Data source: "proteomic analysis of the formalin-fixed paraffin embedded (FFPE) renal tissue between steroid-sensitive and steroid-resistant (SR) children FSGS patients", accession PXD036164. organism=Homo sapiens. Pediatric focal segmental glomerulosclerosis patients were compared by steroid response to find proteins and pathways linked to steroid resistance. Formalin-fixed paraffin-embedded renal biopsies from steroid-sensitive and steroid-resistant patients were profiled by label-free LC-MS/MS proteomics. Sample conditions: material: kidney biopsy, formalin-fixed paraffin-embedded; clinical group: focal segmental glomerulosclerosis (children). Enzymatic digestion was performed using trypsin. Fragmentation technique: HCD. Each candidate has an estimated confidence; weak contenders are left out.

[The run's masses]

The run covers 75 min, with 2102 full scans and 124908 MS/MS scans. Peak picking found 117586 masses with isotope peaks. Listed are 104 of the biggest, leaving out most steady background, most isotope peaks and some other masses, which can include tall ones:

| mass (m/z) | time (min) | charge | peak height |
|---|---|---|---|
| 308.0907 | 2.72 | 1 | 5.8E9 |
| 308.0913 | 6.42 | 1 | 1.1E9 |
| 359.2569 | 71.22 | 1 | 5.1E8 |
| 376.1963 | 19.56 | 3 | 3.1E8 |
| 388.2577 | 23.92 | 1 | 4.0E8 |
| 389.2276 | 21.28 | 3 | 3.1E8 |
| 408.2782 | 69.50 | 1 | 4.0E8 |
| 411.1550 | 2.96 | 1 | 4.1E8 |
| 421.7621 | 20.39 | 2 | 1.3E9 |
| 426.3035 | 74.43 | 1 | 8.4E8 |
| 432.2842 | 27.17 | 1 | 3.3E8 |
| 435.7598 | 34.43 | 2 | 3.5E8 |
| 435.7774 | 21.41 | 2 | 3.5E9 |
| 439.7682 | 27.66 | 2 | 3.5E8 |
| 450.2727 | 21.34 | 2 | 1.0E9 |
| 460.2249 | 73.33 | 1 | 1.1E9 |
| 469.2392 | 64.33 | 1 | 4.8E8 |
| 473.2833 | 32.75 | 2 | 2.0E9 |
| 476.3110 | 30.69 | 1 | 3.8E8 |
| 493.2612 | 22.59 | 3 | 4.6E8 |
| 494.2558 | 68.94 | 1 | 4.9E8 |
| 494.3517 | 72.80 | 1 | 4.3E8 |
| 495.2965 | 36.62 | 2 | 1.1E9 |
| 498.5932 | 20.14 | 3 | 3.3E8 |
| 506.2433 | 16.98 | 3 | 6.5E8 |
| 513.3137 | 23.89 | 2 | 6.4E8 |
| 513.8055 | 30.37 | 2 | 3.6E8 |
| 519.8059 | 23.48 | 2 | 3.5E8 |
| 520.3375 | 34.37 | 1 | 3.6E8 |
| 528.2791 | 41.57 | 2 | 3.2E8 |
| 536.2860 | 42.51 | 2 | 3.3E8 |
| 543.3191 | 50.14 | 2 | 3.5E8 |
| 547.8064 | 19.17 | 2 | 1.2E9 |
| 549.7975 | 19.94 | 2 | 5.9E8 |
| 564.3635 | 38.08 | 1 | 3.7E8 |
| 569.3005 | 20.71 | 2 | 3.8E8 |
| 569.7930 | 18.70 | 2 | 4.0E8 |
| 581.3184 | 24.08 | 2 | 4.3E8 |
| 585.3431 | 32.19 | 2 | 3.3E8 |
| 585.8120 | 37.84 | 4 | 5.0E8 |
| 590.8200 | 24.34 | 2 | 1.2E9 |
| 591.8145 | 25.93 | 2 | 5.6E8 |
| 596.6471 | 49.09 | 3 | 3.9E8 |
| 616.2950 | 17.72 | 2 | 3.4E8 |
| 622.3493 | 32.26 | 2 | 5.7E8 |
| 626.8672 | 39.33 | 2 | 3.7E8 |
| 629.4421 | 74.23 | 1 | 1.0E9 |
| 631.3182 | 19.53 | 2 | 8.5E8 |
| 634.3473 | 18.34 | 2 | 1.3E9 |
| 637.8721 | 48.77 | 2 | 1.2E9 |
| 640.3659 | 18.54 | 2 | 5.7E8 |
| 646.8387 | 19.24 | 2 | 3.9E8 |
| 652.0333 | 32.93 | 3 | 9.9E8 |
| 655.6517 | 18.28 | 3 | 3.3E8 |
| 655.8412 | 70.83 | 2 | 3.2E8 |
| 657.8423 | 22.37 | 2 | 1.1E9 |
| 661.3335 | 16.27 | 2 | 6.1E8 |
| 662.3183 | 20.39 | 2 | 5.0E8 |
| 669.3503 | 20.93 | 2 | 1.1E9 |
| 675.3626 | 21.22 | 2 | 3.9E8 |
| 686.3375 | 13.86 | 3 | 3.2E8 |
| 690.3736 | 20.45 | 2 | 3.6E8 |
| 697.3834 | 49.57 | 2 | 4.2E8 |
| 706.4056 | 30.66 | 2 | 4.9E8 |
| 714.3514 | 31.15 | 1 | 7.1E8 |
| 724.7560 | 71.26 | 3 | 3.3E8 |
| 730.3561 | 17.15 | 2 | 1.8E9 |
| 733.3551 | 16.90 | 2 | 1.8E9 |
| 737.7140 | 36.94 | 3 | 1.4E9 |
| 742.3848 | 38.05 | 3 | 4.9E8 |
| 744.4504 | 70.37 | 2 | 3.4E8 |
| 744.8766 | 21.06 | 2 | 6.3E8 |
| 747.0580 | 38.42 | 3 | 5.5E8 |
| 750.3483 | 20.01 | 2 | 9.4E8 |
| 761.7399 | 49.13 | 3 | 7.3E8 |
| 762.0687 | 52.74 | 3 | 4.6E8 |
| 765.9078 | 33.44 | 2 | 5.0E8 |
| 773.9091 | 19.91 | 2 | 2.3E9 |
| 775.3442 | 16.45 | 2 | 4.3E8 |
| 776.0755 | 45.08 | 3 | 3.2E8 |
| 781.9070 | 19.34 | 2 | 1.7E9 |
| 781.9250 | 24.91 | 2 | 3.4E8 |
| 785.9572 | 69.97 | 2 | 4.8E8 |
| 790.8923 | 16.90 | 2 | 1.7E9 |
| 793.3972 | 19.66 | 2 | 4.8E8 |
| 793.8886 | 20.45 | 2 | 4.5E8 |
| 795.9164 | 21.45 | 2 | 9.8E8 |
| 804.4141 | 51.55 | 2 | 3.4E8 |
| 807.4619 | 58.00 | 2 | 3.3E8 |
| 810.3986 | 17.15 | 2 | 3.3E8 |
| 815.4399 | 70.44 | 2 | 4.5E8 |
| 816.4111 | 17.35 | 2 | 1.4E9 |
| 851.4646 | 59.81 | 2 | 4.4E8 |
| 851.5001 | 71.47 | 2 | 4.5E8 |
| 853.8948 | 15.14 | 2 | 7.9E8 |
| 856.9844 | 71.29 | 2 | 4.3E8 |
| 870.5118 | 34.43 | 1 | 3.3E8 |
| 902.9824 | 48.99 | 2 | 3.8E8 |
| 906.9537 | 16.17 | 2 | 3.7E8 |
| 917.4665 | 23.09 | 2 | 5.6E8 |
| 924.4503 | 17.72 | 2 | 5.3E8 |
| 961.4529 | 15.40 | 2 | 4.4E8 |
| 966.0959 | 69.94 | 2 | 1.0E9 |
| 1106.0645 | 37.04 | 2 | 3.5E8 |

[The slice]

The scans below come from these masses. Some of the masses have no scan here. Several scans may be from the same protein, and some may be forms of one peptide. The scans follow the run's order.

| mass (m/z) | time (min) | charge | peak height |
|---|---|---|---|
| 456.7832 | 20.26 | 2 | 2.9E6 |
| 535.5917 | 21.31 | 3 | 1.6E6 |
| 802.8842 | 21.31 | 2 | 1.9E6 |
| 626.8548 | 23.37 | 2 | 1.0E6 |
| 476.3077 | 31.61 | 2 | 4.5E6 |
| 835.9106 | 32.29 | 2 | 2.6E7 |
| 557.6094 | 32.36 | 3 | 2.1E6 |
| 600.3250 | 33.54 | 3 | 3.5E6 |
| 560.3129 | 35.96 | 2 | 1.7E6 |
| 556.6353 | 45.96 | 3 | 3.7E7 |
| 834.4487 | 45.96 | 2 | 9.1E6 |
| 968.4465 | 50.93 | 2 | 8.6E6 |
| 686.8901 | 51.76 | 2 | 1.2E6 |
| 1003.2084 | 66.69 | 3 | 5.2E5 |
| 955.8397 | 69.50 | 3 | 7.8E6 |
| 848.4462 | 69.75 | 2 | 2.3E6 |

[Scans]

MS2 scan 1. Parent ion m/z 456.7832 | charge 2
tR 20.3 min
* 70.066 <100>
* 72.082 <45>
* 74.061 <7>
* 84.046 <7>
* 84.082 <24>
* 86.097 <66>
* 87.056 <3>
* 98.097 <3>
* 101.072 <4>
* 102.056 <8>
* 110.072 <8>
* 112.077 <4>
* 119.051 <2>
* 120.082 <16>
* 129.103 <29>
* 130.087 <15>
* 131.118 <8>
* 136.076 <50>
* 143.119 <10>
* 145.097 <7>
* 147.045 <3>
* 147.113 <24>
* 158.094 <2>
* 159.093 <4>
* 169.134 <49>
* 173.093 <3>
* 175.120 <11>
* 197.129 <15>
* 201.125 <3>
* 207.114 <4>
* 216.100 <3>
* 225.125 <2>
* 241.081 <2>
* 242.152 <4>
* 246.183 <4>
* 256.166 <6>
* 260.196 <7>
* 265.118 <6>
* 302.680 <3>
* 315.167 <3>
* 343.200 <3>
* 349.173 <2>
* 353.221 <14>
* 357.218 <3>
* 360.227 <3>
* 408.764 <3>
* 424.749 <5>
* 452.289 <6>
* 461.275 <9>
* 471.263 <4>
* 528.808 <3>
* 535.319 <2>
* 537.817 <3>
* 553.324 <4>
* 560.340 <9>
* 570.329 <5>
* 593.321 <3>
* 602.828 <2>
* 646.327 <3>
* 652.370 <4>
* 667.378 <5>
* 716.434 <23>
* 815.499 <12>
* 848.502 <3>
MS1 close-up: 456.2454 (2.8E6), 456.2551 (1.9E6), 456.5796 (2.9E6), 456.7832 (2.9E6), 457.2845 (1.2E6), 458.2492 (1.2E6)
Matched peaks:
ion	m/z
y1	147.113
y2	246.183
b2	256.166
b3	357.218
b4	471.263
b5	570.329
b6	667.378
y1-H2O	129.103
y1-NH3	130.087
int TNV	315.167
P immonium	70.066
V immonium	72.082
T immonium	74.061
K-NH3 immonium	84.082
N immonium	87.056
Peptide: [Formyl]-VKTNVPVK (prob. 0.65) or other (prob. 0.35)
Source protein: RNA-binding protein Raly (RALY, Q9UKM9), if the peptide is right

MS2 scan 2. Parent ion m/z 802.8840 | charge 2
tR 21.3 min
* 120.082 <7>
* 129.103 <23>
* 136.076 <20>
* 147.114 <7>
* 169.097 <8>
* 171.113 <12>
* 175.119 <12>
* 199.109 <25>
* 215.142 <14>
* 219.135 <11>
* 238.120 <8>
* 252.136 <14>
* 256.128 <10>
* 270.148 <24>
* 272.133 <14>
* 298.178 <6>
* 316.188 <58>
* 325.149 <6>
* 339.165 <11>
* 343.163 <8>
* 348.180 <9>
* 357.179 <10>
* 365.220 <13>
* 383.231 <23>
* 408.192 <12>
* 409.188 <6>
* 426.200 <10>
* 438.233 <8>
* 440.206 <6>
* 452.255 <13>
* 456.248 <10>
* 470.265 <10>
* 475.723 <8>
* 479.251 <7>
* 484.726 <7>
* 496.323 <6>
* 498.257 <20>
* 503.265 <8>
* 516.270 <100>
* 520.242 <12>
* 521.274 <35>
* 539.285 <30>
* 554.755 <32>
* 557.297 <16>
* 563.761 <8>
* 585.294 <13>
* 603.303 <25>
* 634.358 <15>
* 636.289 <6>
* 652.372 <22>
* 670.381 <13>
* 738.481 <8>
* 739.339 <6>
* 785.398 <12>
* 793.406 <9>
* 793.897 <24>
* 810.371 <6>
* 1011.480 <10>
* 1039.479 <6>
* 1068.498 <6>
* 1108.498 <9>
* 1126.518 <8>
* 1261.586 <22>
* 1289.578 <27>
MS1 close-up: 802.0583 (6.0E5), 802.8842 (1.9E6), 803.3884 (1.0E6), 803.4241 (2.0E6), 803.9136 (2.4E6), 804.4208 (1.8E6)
Matched peaks:
ion	m/z
y2	219.135
y3	316.188
y4	479.251
b2	272.133
b6	739.339
b7	810.371
b9^2	484.726
b10	1039.479
b10^2	520.242
b11	1126.518
b11^2	563.761
b12	1289.578
y3-H2O	298.178
b8-H2O^2	440.206
b9-H2O^2	475.723
b11-H2O	1108.498
b11-H2O^2	554.755
b12-H2O^2	636.289
a10	1011.480
a12	1261.586
Y immonium	136.076
Peptide: RN[Deamidated]HC[Carbamidomethyl]GIASAASYPTV (prob. 0.95)
Source protein: Procathepsin L (CTSL, P07711)

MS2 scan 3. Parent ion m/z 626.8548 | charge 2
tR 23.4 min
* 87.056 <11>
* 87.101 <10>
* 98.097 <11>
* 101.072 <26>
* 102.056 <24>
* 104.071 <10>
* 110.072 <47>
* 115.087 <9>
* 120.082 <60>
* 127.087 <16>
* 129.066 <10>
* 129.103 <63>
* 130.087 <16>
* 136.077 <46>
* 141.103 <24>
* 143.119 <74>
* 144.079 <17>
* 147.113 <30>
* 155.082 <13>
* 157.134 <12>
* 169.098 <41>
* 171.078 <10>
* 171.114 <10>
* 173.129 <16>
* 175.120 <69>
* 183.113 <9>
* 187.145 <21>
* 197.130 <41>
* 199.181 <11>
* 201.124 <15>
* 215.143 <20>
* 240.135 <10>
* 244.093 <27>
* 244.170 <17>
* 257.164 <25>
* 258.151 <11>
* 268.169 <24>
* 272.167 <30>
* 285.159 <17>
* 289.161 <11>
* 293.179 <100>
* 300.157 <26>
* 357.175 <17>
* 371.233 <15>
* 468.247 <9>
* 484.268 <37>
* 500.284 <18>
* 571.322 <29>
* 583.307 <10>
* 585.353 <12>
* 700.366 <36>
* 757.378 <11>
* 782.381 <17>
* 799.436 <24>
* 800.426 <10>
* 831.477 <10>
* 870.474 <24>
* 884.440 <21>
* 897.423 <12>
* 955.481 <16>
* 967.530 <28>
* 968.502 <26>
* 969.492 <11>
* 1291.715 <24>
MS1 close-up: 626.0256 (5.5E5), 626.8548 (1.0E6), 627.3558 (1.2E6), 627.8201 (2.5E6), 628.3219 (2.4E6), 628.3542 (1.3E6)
Matched peaks:
ion	m/z
y1	175.120
y4	500.284
y5	571.322
y6	700.366
y7	799.436
y8	870.474
y9	967.530
y9^2	484.268
b2	215.143
b2-H2O	197.130
b3-H2O	268.169
a2	187.145
int APA	240.135
int AVE	300.157
int PAVEA	468.247
E immonium	102.056
Peptide: LTAPAVEAPVER (prob. 0.99)
Source protein: Protein phosphatase 1 regulatory subunit 16A (PPP1R16A, Q96I34)

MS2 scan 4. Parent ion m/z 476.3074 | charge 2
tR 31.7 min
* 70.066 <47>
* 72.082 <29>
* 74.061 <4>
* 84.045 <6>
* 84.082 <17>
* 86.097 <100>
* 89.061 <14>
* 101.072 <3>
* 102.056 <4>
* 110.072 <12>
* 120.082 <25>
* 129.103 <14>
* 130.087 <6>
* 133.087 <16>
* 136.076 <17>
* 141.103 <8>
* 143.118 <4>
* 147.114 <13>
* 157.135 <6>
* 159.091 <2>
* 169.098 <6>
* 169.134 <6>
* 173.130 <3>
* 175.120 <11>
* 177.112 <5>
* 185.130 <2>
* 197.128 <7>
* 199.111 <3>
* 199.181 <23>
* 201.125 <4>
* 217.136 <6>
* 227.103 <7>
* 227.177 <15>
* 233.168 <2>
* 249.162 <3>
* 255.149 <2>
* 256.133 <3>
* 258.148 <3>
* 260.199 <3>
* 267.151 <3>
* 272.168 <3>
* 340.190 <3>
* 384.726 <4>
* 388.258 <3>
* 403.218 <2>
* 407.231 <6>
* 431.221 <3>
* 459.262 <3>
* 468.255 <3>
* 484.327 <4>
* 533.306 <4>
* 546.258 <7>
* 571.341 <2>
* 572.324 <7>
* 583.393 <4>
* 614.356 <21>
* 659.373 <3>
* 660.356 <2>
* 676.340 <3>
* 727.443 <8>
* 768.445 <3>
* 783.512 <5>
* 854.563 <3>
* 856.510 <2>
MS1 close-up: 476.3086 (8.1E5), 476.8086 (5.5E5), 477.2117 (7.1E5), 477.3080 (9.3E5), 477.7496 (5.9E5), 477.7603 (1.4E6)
Matched peaks:
ion	m/z
y1	175.120
y2	272.168
y4	484.327
y5	583.393
y7	783.512
y8	854.563
b2	169.098
b3	256.133
y2-NH3	255.149
a2	141.103
P immonium	70.066
V immonium	72.082
L/I immonium	86.097
Peptide: PASLVVLPR (prob. 0.75) or other (prob. 0.25)
Source protein: D-glutamate cyclase, mitochondrial (DGLUCY, Q7Z3D6), if the peptide is right

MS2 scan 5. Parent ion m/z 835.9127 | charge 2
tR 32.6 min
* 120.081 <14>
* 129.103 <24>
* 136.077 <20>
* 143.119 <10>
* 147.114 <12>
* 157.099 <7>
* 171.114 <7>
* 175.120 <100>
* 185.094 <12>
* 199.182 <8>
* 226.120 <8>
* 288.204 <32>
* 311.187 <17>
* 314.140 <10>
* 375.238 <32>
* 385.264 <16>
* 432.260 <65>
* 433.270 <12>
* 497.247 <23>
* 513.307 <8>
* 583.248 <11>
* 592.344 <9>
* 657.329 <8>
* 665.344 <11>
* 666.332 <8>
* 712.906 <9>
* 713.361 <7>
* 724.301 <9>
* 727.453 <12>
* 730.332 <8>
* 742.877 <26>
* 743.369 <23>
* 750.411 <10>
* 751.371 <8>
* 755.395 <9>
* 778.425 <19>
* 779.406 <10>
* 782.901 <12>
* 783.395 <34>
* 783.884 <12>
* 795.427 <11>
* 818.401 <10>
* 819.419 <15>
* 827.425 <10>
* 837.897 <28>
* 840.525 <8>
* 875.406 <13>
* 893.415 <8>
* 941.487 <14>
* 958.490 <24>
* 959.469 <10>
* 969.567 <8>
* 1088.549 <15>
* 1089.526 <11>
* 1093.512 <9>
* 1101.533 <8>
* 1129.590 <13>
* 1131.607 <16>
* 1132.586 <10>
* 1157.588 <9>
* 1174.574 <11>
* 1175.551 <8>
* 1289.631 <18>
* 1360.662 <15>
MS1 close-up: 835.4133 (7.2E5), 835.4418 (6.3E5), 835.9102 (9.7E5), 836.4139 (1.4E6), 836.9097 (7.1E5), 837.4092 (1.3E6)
Matched peaks:
ion	m/z
y1	175.120
y2	288.204
y3	375.238
y4	432.260
y5	583.248
y6	730.332
y10	1174.574
y13^2	742.877
b5	497.247
b7	665.344
b8	778.425
b9	941.487
b10	1088.549
y11-NH3^2	657.329
F immonium	120.081
Y immonium	136.077
Peptide: GEPGRPALYFC[Trioxidation]GSIR (prob. 0.90)
Source protein: 5-hydroxymethyl-dUMP N-hydrolase (DNPH1, O43598)

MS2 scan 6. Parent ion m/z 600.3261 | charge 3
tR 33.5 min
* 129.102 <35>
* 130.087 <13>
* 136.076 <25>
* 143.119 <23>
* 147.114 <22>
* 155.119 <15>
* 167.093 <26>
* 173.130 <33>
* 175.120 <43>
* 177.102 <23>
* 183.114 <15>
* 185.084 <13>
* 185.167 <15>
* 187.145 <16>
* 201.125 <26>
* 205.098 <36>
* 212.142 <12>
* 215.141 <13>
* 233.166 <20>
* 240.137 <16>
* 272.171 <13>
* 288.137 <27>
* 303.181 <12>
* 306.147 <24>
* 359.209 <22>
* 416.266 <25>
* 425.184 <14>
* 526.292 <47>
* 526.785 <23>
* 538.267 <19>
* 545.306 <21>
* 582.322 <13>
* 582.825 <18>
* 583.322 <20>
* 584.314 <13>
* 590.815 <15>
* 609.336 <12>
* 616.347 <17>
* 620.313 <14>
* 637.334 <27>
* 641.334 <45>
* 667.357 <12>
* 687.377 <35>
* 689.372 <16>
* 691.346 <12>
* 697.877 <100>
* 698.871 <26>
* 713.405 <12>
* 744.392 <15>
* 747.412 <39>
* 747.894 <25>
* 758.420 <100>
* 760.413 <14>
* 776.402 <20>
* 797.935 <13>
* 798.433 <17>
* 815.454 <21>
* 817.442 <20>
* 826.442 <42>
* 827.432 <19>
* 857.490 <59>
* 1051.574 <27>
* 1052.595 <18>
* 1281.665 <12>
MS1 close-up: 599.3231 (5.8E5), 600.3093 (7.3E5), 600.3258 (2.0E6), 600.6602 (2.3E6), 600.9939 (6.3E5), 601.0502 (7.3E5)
Matched peaks:
ion	m/z
y1	175.120
y3	303.181
y4	416.266
y5	545.306
y6	616.347
y7	687.377
y8	758.420
y9	857.490
y10	1051.574
y10^2	526.292
y11^2	590.815
y12	1281.665
y12^2	641.334
y13^2	697.877
y14^2	747.412
y15^2	797.935
y16^2	826.442
b2	205.098
b3	306.147
y13-NH3^2	689.372
y16-H2O^2	817.442
b3-H2O	288.137
a2	177.102
int TV-CO	173.130
int TV-H2O	183.114
int LT-CO	187.145
int TV	201.125
int LT	215.141
int LTEH[Carbamidomethyl]	538.267
y15^2 13C	798.433
Peptide: FGTVLTEH[Carbamidomethyl]VAAAELGAR (prob. 0.90)
Source protein: 5-hydroxymethyl-dUMP N-hydrolase (DNPH1, O43598)

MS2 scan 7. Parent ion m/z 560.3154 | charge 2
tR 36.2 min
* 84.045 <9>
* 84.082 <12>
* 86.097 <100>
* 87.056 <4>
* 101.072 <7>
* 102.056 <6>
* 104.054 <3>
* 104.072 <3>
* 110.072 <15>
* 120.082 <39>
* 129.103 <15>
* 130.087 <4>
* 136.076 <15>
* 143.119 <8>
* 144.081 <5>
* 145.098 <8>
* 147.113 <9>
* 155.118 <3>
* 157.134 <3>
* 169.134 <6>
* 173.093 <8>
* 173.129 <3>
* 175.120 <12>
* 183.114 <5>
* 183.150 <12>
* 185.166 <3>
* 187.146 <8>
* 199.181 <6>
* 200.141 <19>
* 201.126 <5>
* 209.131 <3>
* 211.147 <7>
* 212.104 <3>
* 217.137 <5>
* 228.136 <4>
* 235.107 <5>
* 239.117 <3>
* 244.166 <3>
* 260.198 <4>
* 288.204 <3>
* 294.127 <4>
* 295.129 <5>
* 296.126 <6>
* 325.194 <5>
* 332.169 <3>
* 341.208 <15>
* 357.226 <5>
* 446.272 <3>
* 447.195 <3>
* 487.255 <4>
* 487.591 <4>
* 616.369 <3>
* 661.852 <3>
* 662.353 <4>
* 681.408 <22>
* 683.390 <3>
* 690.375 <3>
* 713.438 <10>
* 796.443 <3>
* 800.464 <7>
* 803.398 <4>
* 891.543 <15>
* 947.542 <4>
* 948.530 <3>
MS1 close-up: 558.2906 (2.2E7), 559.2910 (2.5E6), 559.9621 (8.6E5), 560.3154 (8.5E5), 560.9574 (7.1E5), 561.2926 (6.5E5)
Matched peaks:
ion	m/z
y1	175.120
y2	288.204
y6	713.438
y7	800.464
y8	947.542
b2	173.093
a2	145.098
Q-NH3 immonium	84.045
L/I immonium	86.097
Q immonium	101.072
F immonium	120.082
Peptide: TAFSPSQLLR (prob. 0.99)
Source protein: Homeobox protein EMX1 (EMX1, Q04741) (or a close relative)

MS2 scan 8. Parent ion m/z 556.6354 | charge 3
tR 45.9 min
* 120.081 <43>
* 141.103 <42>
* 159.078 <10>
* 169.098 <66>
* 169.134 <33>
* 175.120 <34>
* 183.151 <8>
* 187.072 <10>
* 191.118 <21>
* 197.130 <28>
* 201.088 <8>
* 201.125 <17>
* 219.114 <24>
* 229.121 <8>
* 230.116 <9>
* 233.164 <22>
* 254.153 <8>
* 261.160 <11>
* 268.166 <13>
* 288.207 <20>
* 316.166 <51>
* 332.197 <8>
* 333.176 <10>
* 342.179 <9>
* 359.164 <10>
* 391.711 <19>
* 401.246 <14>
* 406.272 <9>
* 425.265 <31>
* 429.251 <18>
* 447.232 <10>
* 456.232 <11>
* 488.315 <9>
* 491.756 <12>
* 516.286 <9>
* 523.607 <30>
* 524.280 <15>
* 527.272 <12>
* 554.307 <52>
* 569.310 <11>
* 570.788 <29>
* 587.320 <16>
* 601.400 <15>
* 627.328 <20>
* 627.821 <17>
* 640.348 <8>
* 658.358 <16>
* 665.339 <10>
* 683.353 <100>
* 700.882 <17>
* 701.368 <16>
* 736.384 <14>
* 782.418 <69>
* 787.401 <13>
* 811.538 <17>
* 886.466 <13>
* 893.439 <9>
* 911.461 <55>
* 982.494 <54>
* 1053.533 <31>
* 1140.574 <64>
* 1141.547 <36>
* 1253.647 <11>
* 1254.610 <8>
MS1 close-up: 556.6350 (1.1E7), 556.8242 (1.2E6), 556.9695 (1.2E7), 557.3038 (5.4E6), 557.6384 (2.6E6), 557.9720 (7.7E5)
Matched peaks:
ion	m/z
y1	175.120
y2	288.207
y3	425.265
y4	554.307
y5	683.353
y5^2	342.179
y6	782.418
y6^2	391.711
y7	911.461
y7^2	456.232
y8	982.494
y8^2	491.756
y9	1053.533
y9^2	527.272
y10	1140.574
y10^2	570.788
y11	1253.647
y11^2	627.328
y13^2	736.384
y14^3	523.607
b2	197.130
b3	268.166
b9	886.466
y5-H2O	665.339
y5-H2O^2	333.176
y7-H2O	893.439
y7-H2O^2	447.232
a2	169.134
int PA-CO	141.103
int SA	159.078
int PA	169.098
int AF-CO	191.118
int AE	201.088
int LS	201.125
int AF	219.114
int EV	229.121
int SAA	230.116
int FL-CO	233.164
int FL	261.160
int PAF	316.166
int AFL	332.197
int PAFL	429.251
int PAFLS	516.286
int PAFLSA	587.320
F immonium	120.081
Peptide: VPAFLSAAEVEEHLR (prob. 0.99)
Source protein: Ketimine reductase mu-crystallin (CRYM, Q14894)

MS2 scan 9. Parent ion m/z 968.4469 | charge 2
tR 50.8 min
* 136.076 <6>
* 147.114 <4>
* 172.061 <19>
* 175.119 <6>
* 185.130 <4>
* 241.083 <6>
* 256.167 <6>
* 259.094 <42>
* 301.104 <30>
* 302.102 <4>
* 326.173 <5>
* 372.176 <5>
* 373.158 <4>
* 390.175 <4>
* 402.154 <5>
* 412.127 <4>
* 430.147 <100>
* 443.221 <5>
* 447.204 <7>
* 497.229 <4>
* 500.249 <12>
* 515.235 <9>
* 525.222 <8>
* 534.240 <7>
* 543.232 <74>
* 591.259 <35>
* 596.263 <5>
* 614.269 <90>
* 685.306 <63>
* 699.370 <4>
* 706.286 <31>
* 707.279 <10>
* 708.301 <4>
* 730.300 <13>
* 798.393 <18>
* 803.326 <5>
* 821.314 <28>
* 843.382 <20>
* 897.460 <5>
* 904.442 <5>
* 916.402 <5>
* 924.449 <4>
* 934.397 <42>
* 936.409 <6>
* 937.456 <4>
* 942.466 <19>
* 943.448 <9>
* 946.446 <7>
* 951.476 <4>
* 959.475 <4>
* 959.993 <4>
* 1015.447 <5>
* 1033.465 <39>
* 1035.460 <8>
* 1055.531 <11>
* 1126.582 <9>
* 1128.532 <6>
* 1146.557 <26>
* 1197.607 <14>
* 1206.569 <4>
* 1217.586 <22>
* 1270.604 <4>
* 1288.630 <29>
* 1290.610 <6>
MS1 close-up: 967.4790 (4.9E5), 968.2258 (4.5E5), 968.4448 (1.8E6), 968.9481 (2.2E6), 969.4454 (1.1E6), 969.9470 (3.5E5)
Matched peaks: no ion series assigned
Peptide: no peptide assigned

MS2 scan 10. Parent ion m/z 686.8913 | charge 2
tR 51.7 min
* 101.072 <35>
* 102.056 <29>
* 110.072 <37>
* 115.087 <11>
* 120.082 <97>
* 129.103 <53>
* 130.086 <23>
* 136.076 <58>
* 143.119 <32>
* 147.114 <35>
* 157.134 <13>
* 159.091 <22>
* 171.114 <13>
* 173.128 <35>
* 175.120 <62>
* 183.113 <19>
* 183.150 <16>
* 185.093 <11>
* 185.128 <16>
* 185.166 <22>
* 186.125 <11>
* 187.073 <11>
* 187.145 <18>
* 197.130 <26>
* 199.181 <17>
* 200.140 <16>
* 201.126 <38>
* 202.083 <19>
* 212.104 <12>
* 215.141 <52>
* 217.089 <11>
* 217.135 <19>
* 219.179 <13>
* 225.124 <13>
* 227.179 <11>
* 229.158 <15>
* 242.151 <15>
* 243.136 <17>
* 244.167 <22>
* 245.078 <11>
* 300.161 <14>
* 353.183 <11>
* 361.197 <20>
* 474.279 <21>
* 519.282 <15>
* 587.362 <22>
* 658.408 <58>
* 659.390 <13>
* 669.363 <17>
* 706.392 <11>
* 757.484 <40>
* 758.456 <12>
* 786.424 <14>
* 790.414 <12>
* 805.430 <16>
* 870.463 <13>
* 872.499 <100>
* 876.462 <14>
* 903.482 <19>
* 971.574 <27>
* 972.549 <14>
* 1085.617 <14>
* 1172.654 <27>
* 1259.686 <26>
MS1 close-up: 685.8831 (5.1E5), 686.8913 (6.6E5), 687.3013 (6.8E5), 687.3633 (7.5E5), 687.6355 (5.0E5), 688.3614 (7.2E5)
Matched peaks:
ion	m/z
y1	175.120
y2	361.197
y3	474.279
y4	587.362
y5	658.408
y6	757.484
y7	872.499
y8	971.574
y9	1085.617
y10	1172.654
y11	1259.686
b2	201.126
b2-H2O	183.113
a2	173.128
W immonium	159.091
Peptide: ISSNVDVALLWR (prob. 0.99)
Source protein: Microsomal triglyceride transfer protein large subunit (MTTP, P55157)

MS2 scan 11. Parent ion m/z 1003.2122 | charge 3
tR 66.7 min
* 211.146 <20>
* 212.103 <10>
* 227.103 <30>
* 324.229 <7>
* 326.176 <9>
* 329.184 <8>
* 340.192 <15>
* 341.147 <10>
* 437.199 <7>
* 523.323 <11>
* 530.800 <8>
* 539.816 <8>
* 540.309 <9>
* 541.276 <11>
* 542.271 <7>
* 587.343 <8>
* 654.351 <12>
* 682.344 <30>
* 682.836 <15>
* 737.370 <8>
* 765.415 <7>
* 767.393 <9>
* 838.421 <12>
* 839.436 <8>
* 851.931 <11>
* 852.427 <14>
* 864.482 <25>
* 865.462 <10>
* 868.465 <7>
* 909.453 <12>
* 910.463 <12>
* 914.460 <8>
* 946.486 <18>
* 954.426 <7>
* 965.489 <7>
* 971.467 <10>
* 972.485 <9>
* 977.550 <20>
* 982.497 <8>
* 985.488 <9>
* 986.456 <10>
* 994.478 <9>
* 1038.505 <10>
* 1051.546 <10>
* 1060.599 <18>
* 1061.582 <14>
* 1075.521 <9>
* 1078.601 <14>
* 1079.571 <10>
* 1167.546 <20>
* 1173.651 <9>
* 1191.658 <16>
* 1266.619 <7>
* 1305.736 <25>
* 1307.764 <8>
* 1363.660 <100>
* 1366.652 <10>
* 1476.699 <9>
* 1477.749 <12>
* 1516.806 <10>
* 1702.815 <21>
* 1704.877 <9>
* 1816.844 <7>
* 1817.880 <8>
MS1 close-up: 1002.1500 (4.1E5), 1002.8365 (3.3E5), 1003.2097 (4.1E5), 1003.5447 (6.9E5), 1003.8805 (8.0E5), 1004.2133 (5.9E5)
Matched peaks:
ion	m/z
y4	523.323
y6	767.393
y7	838.421
y8	909.453
y9	1038.505
y10	1167.546
y11	1266.619
y12	1363.660
y12^2	682.344
y15^2	851.931
y17^2	965.489
b2	211.146
b3	324.229
b7	765.415
b8	864.482
b9	977.550
b10	1078.601
b12	1305.736
b10-H2O	1060.599
b10-NH3	1061.582
int NP	212.103
int PE	227.103
int NPE	341.147
y15^2 13C	852.427
y8 13C	910.463
Peptide: LPIPESQVITINPELPVEEAAEDYAK[Methyl]K (prob. 0.75) or LPIPESQVITINPELPVEEAAEDYAKK[Methyl] (prob. 0.05) or other (prob. 0.20)
Source protein: 6-phosphogluconolactonase (PGLS, O95336)

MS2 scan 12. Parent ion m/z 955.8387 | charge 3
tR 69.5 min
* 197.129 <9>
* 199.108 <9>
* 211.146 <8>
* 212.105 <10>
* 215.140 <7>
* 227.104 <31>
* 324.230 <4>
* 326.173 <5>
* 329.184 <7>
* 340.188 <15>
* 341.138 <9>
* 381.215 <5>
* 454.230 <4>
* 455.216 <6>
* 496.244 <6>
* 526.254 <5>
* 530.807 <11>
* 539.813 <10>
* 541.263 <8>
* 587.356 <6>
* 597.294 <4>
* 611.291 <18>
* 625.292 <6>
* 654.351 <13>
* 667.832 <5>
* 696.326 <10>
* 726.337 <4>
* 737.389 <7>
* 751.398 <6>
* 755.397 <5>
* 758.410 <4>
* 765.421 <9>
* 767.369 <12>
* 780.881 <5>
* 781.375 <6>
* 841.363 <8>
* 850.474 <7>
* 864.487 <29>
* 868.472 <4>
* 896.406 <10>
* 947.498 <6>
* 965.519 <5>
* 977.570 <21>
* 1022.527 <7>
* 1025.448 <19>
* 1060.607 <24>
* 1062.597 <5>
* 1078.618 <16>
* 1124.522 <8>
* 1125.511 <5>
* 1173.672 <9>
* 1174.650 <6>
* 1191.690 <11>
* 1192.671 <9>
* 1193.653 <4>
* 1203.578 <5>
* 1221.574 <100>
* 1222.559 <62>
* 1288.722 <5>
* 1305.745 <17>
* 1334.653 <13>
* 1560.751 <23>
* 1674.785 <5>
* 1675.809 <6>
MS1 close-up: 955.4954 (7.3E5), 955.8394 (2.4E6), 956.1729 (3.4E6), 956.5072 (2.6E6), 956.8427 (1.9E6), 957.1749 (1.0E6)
Matched peaks:
ion	m/z
y3	381.215
y4	496.244
y5	625.292
y6	696.326
y7	767.369
y8	896.406
y9	1025.448
y10	1124.522
y11	1221.574
y11^2	611.291
y12	1334.653
y12^2	667.832
y14	1560.751
y14^2	780.881
y15	1674.785
b2	211.146
b3	324.230
b7	765.421
b8	864.487
b9	977.570
b10	1078.618
b12	1305.745
b10-H2O	1060.607
b12-NH3	1288.722
int PV	197.129
int PE-CO	199.108
int NP	212.105
int IT	215.140
int PE	227.104
int PVE	326.173
int TIN	329.184
int IPE	340.188
int INPE	454.230
int PVEE	455.216
int PVEEA	526.254
int PESQV	541.263
int PVEEAA	597.294
int PESQVI	654.351
Peptide: LPIPESQVITINPELPVEEAAEDYAK (prob. 0.99)
Source protein: 6-phosphogluconolactonase (PGLS, O95336)

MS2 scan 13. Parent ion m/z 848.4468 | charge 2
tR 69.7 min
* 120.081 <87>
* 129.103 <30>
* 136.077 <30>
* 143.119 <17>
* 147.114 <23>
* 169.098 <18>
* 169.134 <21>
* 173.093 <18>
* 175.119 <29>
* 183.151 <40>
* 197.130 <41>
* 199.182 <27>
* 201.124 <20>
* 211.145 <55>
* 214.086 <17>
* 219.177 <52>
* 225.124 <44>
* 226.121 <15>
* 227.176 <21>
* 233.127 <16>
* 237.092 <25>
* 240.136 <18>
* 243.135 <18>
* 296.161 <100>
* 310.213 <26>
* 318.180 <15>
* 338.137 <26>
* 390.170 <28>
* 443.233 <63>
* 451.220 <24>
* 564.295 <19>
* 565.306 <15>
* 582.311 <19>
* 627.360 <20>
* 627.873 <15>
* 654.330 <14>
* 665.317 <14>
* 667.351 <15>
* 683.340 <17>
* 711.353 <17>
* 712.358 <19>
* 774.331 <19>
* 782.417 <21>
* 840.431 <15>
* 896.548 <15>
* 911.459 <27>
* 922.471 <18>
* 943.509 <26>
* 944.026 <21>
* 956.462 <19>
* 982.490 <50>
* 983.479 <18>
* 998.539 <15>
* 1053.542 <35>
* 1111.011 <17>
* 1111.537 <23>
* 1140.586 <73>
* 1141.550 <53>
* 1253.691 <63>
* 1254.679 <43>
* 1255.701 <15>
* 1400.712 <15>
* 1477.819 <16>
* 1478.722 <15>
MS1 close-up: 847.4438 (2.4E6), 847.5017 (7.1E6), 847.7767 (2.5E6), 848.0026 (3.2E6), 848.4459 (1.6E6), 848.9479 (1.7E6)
Against scan 8, the neutral mass is about 27.99 Da heavier. Shared peaks include that scan's y1, y5, y6, y7, y8, y9 and y10. Shifted by that mass: scan 8's b2 to 225.124, b3 to 296.161.
Matched peaks:
ion	m/z
y1	175.119
y5	683.340
y6	782.417
y7	911.459
y8	982.490
y9	1053.542
y10	1140.586
y12	1400.712
b2	225.124
b3	296.161
b4	443.233
a2	197.130
F immonium	120.081
Peptide: [Formyl]-VPAFLSAAEVEEHLR (prob. 0.75) or other (prob. 0.25)
Source protein: Ketimine reductase mu-crystallin (CRYM, Q14894), if the peptide is right

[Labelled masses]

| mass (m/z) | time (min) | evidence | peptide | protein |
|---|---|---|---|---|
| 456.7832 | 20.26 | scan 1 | [Formyl]-VKTNVPVK (uncertain) | RALY, if the peptide is right |
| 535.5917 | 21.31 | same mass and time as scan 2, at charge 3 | RN[Deamidated]HC[Carbamidomethyl]GIASAASYPTV | CTSL |
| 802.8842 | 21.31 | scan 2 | RN[Deamidated]HC[Carbamidomethyl]GIASAASYPTV | CTSL |
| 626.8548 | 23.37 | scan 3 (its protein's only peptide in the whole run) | LTAPAVEAPVER | PPP1R16A (rests on one peptide) |
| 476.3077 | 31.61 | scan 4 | PASLVVLPR (uncertain) | DGLUCY, if the peptide is right |
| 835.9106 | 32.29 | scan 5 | GEPGRPALYFC[Trioxidation]GSIR | DNPH1 |
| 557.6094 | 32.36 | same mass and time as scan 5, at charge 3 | GEPGRPALYFC[Trioxidation]GSIR | DNPH1 |
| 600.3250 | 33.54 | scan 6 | FGTVLTEH[Carbamidomethyl]VAAAELGAR | DNPH1 |
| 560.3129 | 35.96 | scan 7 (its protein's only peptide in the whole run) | TAFSPSQLLR | EMX1 (or a close relative) (rests on one peptide) |
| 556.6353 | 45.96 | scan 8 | VPAFLSAAEVEEHLR | CRYM |
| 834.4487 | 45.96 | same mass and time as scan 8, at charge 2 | VPAFLSAAEVEEHLR | CRYM |
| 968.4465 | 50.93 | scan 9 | unknown | - |
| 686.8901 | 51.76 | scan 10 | ISSNVDVALLWR | MTTP |
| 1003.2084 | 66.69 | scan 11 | LPIPESQVITINPELPVEEAAEDYAK[Methyl]K (site uncertain) | PGLS |
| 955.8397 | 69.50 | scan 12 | LPIPESQVITINPELPVEEAAEDYAK | PGLS |
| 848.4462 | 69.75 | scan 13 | [Formyl]-VPAFLSAAEVEEHLR (uncertain) | CRYM, if the peptide is right |

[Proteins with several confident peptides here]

- Scans 5 and 6: 2 peptides of 5-hydroxymethyl-dUMP N-hydrolase (DNPH1, O43598). These scans cover residues 16-30 and 49-65 of its 174 residues.
- Scans 11 and 12: 2 peptides of 6-phosphogluconolactonase (PGLS, O95336). These scans cover residues 103-129 of its 258 residues.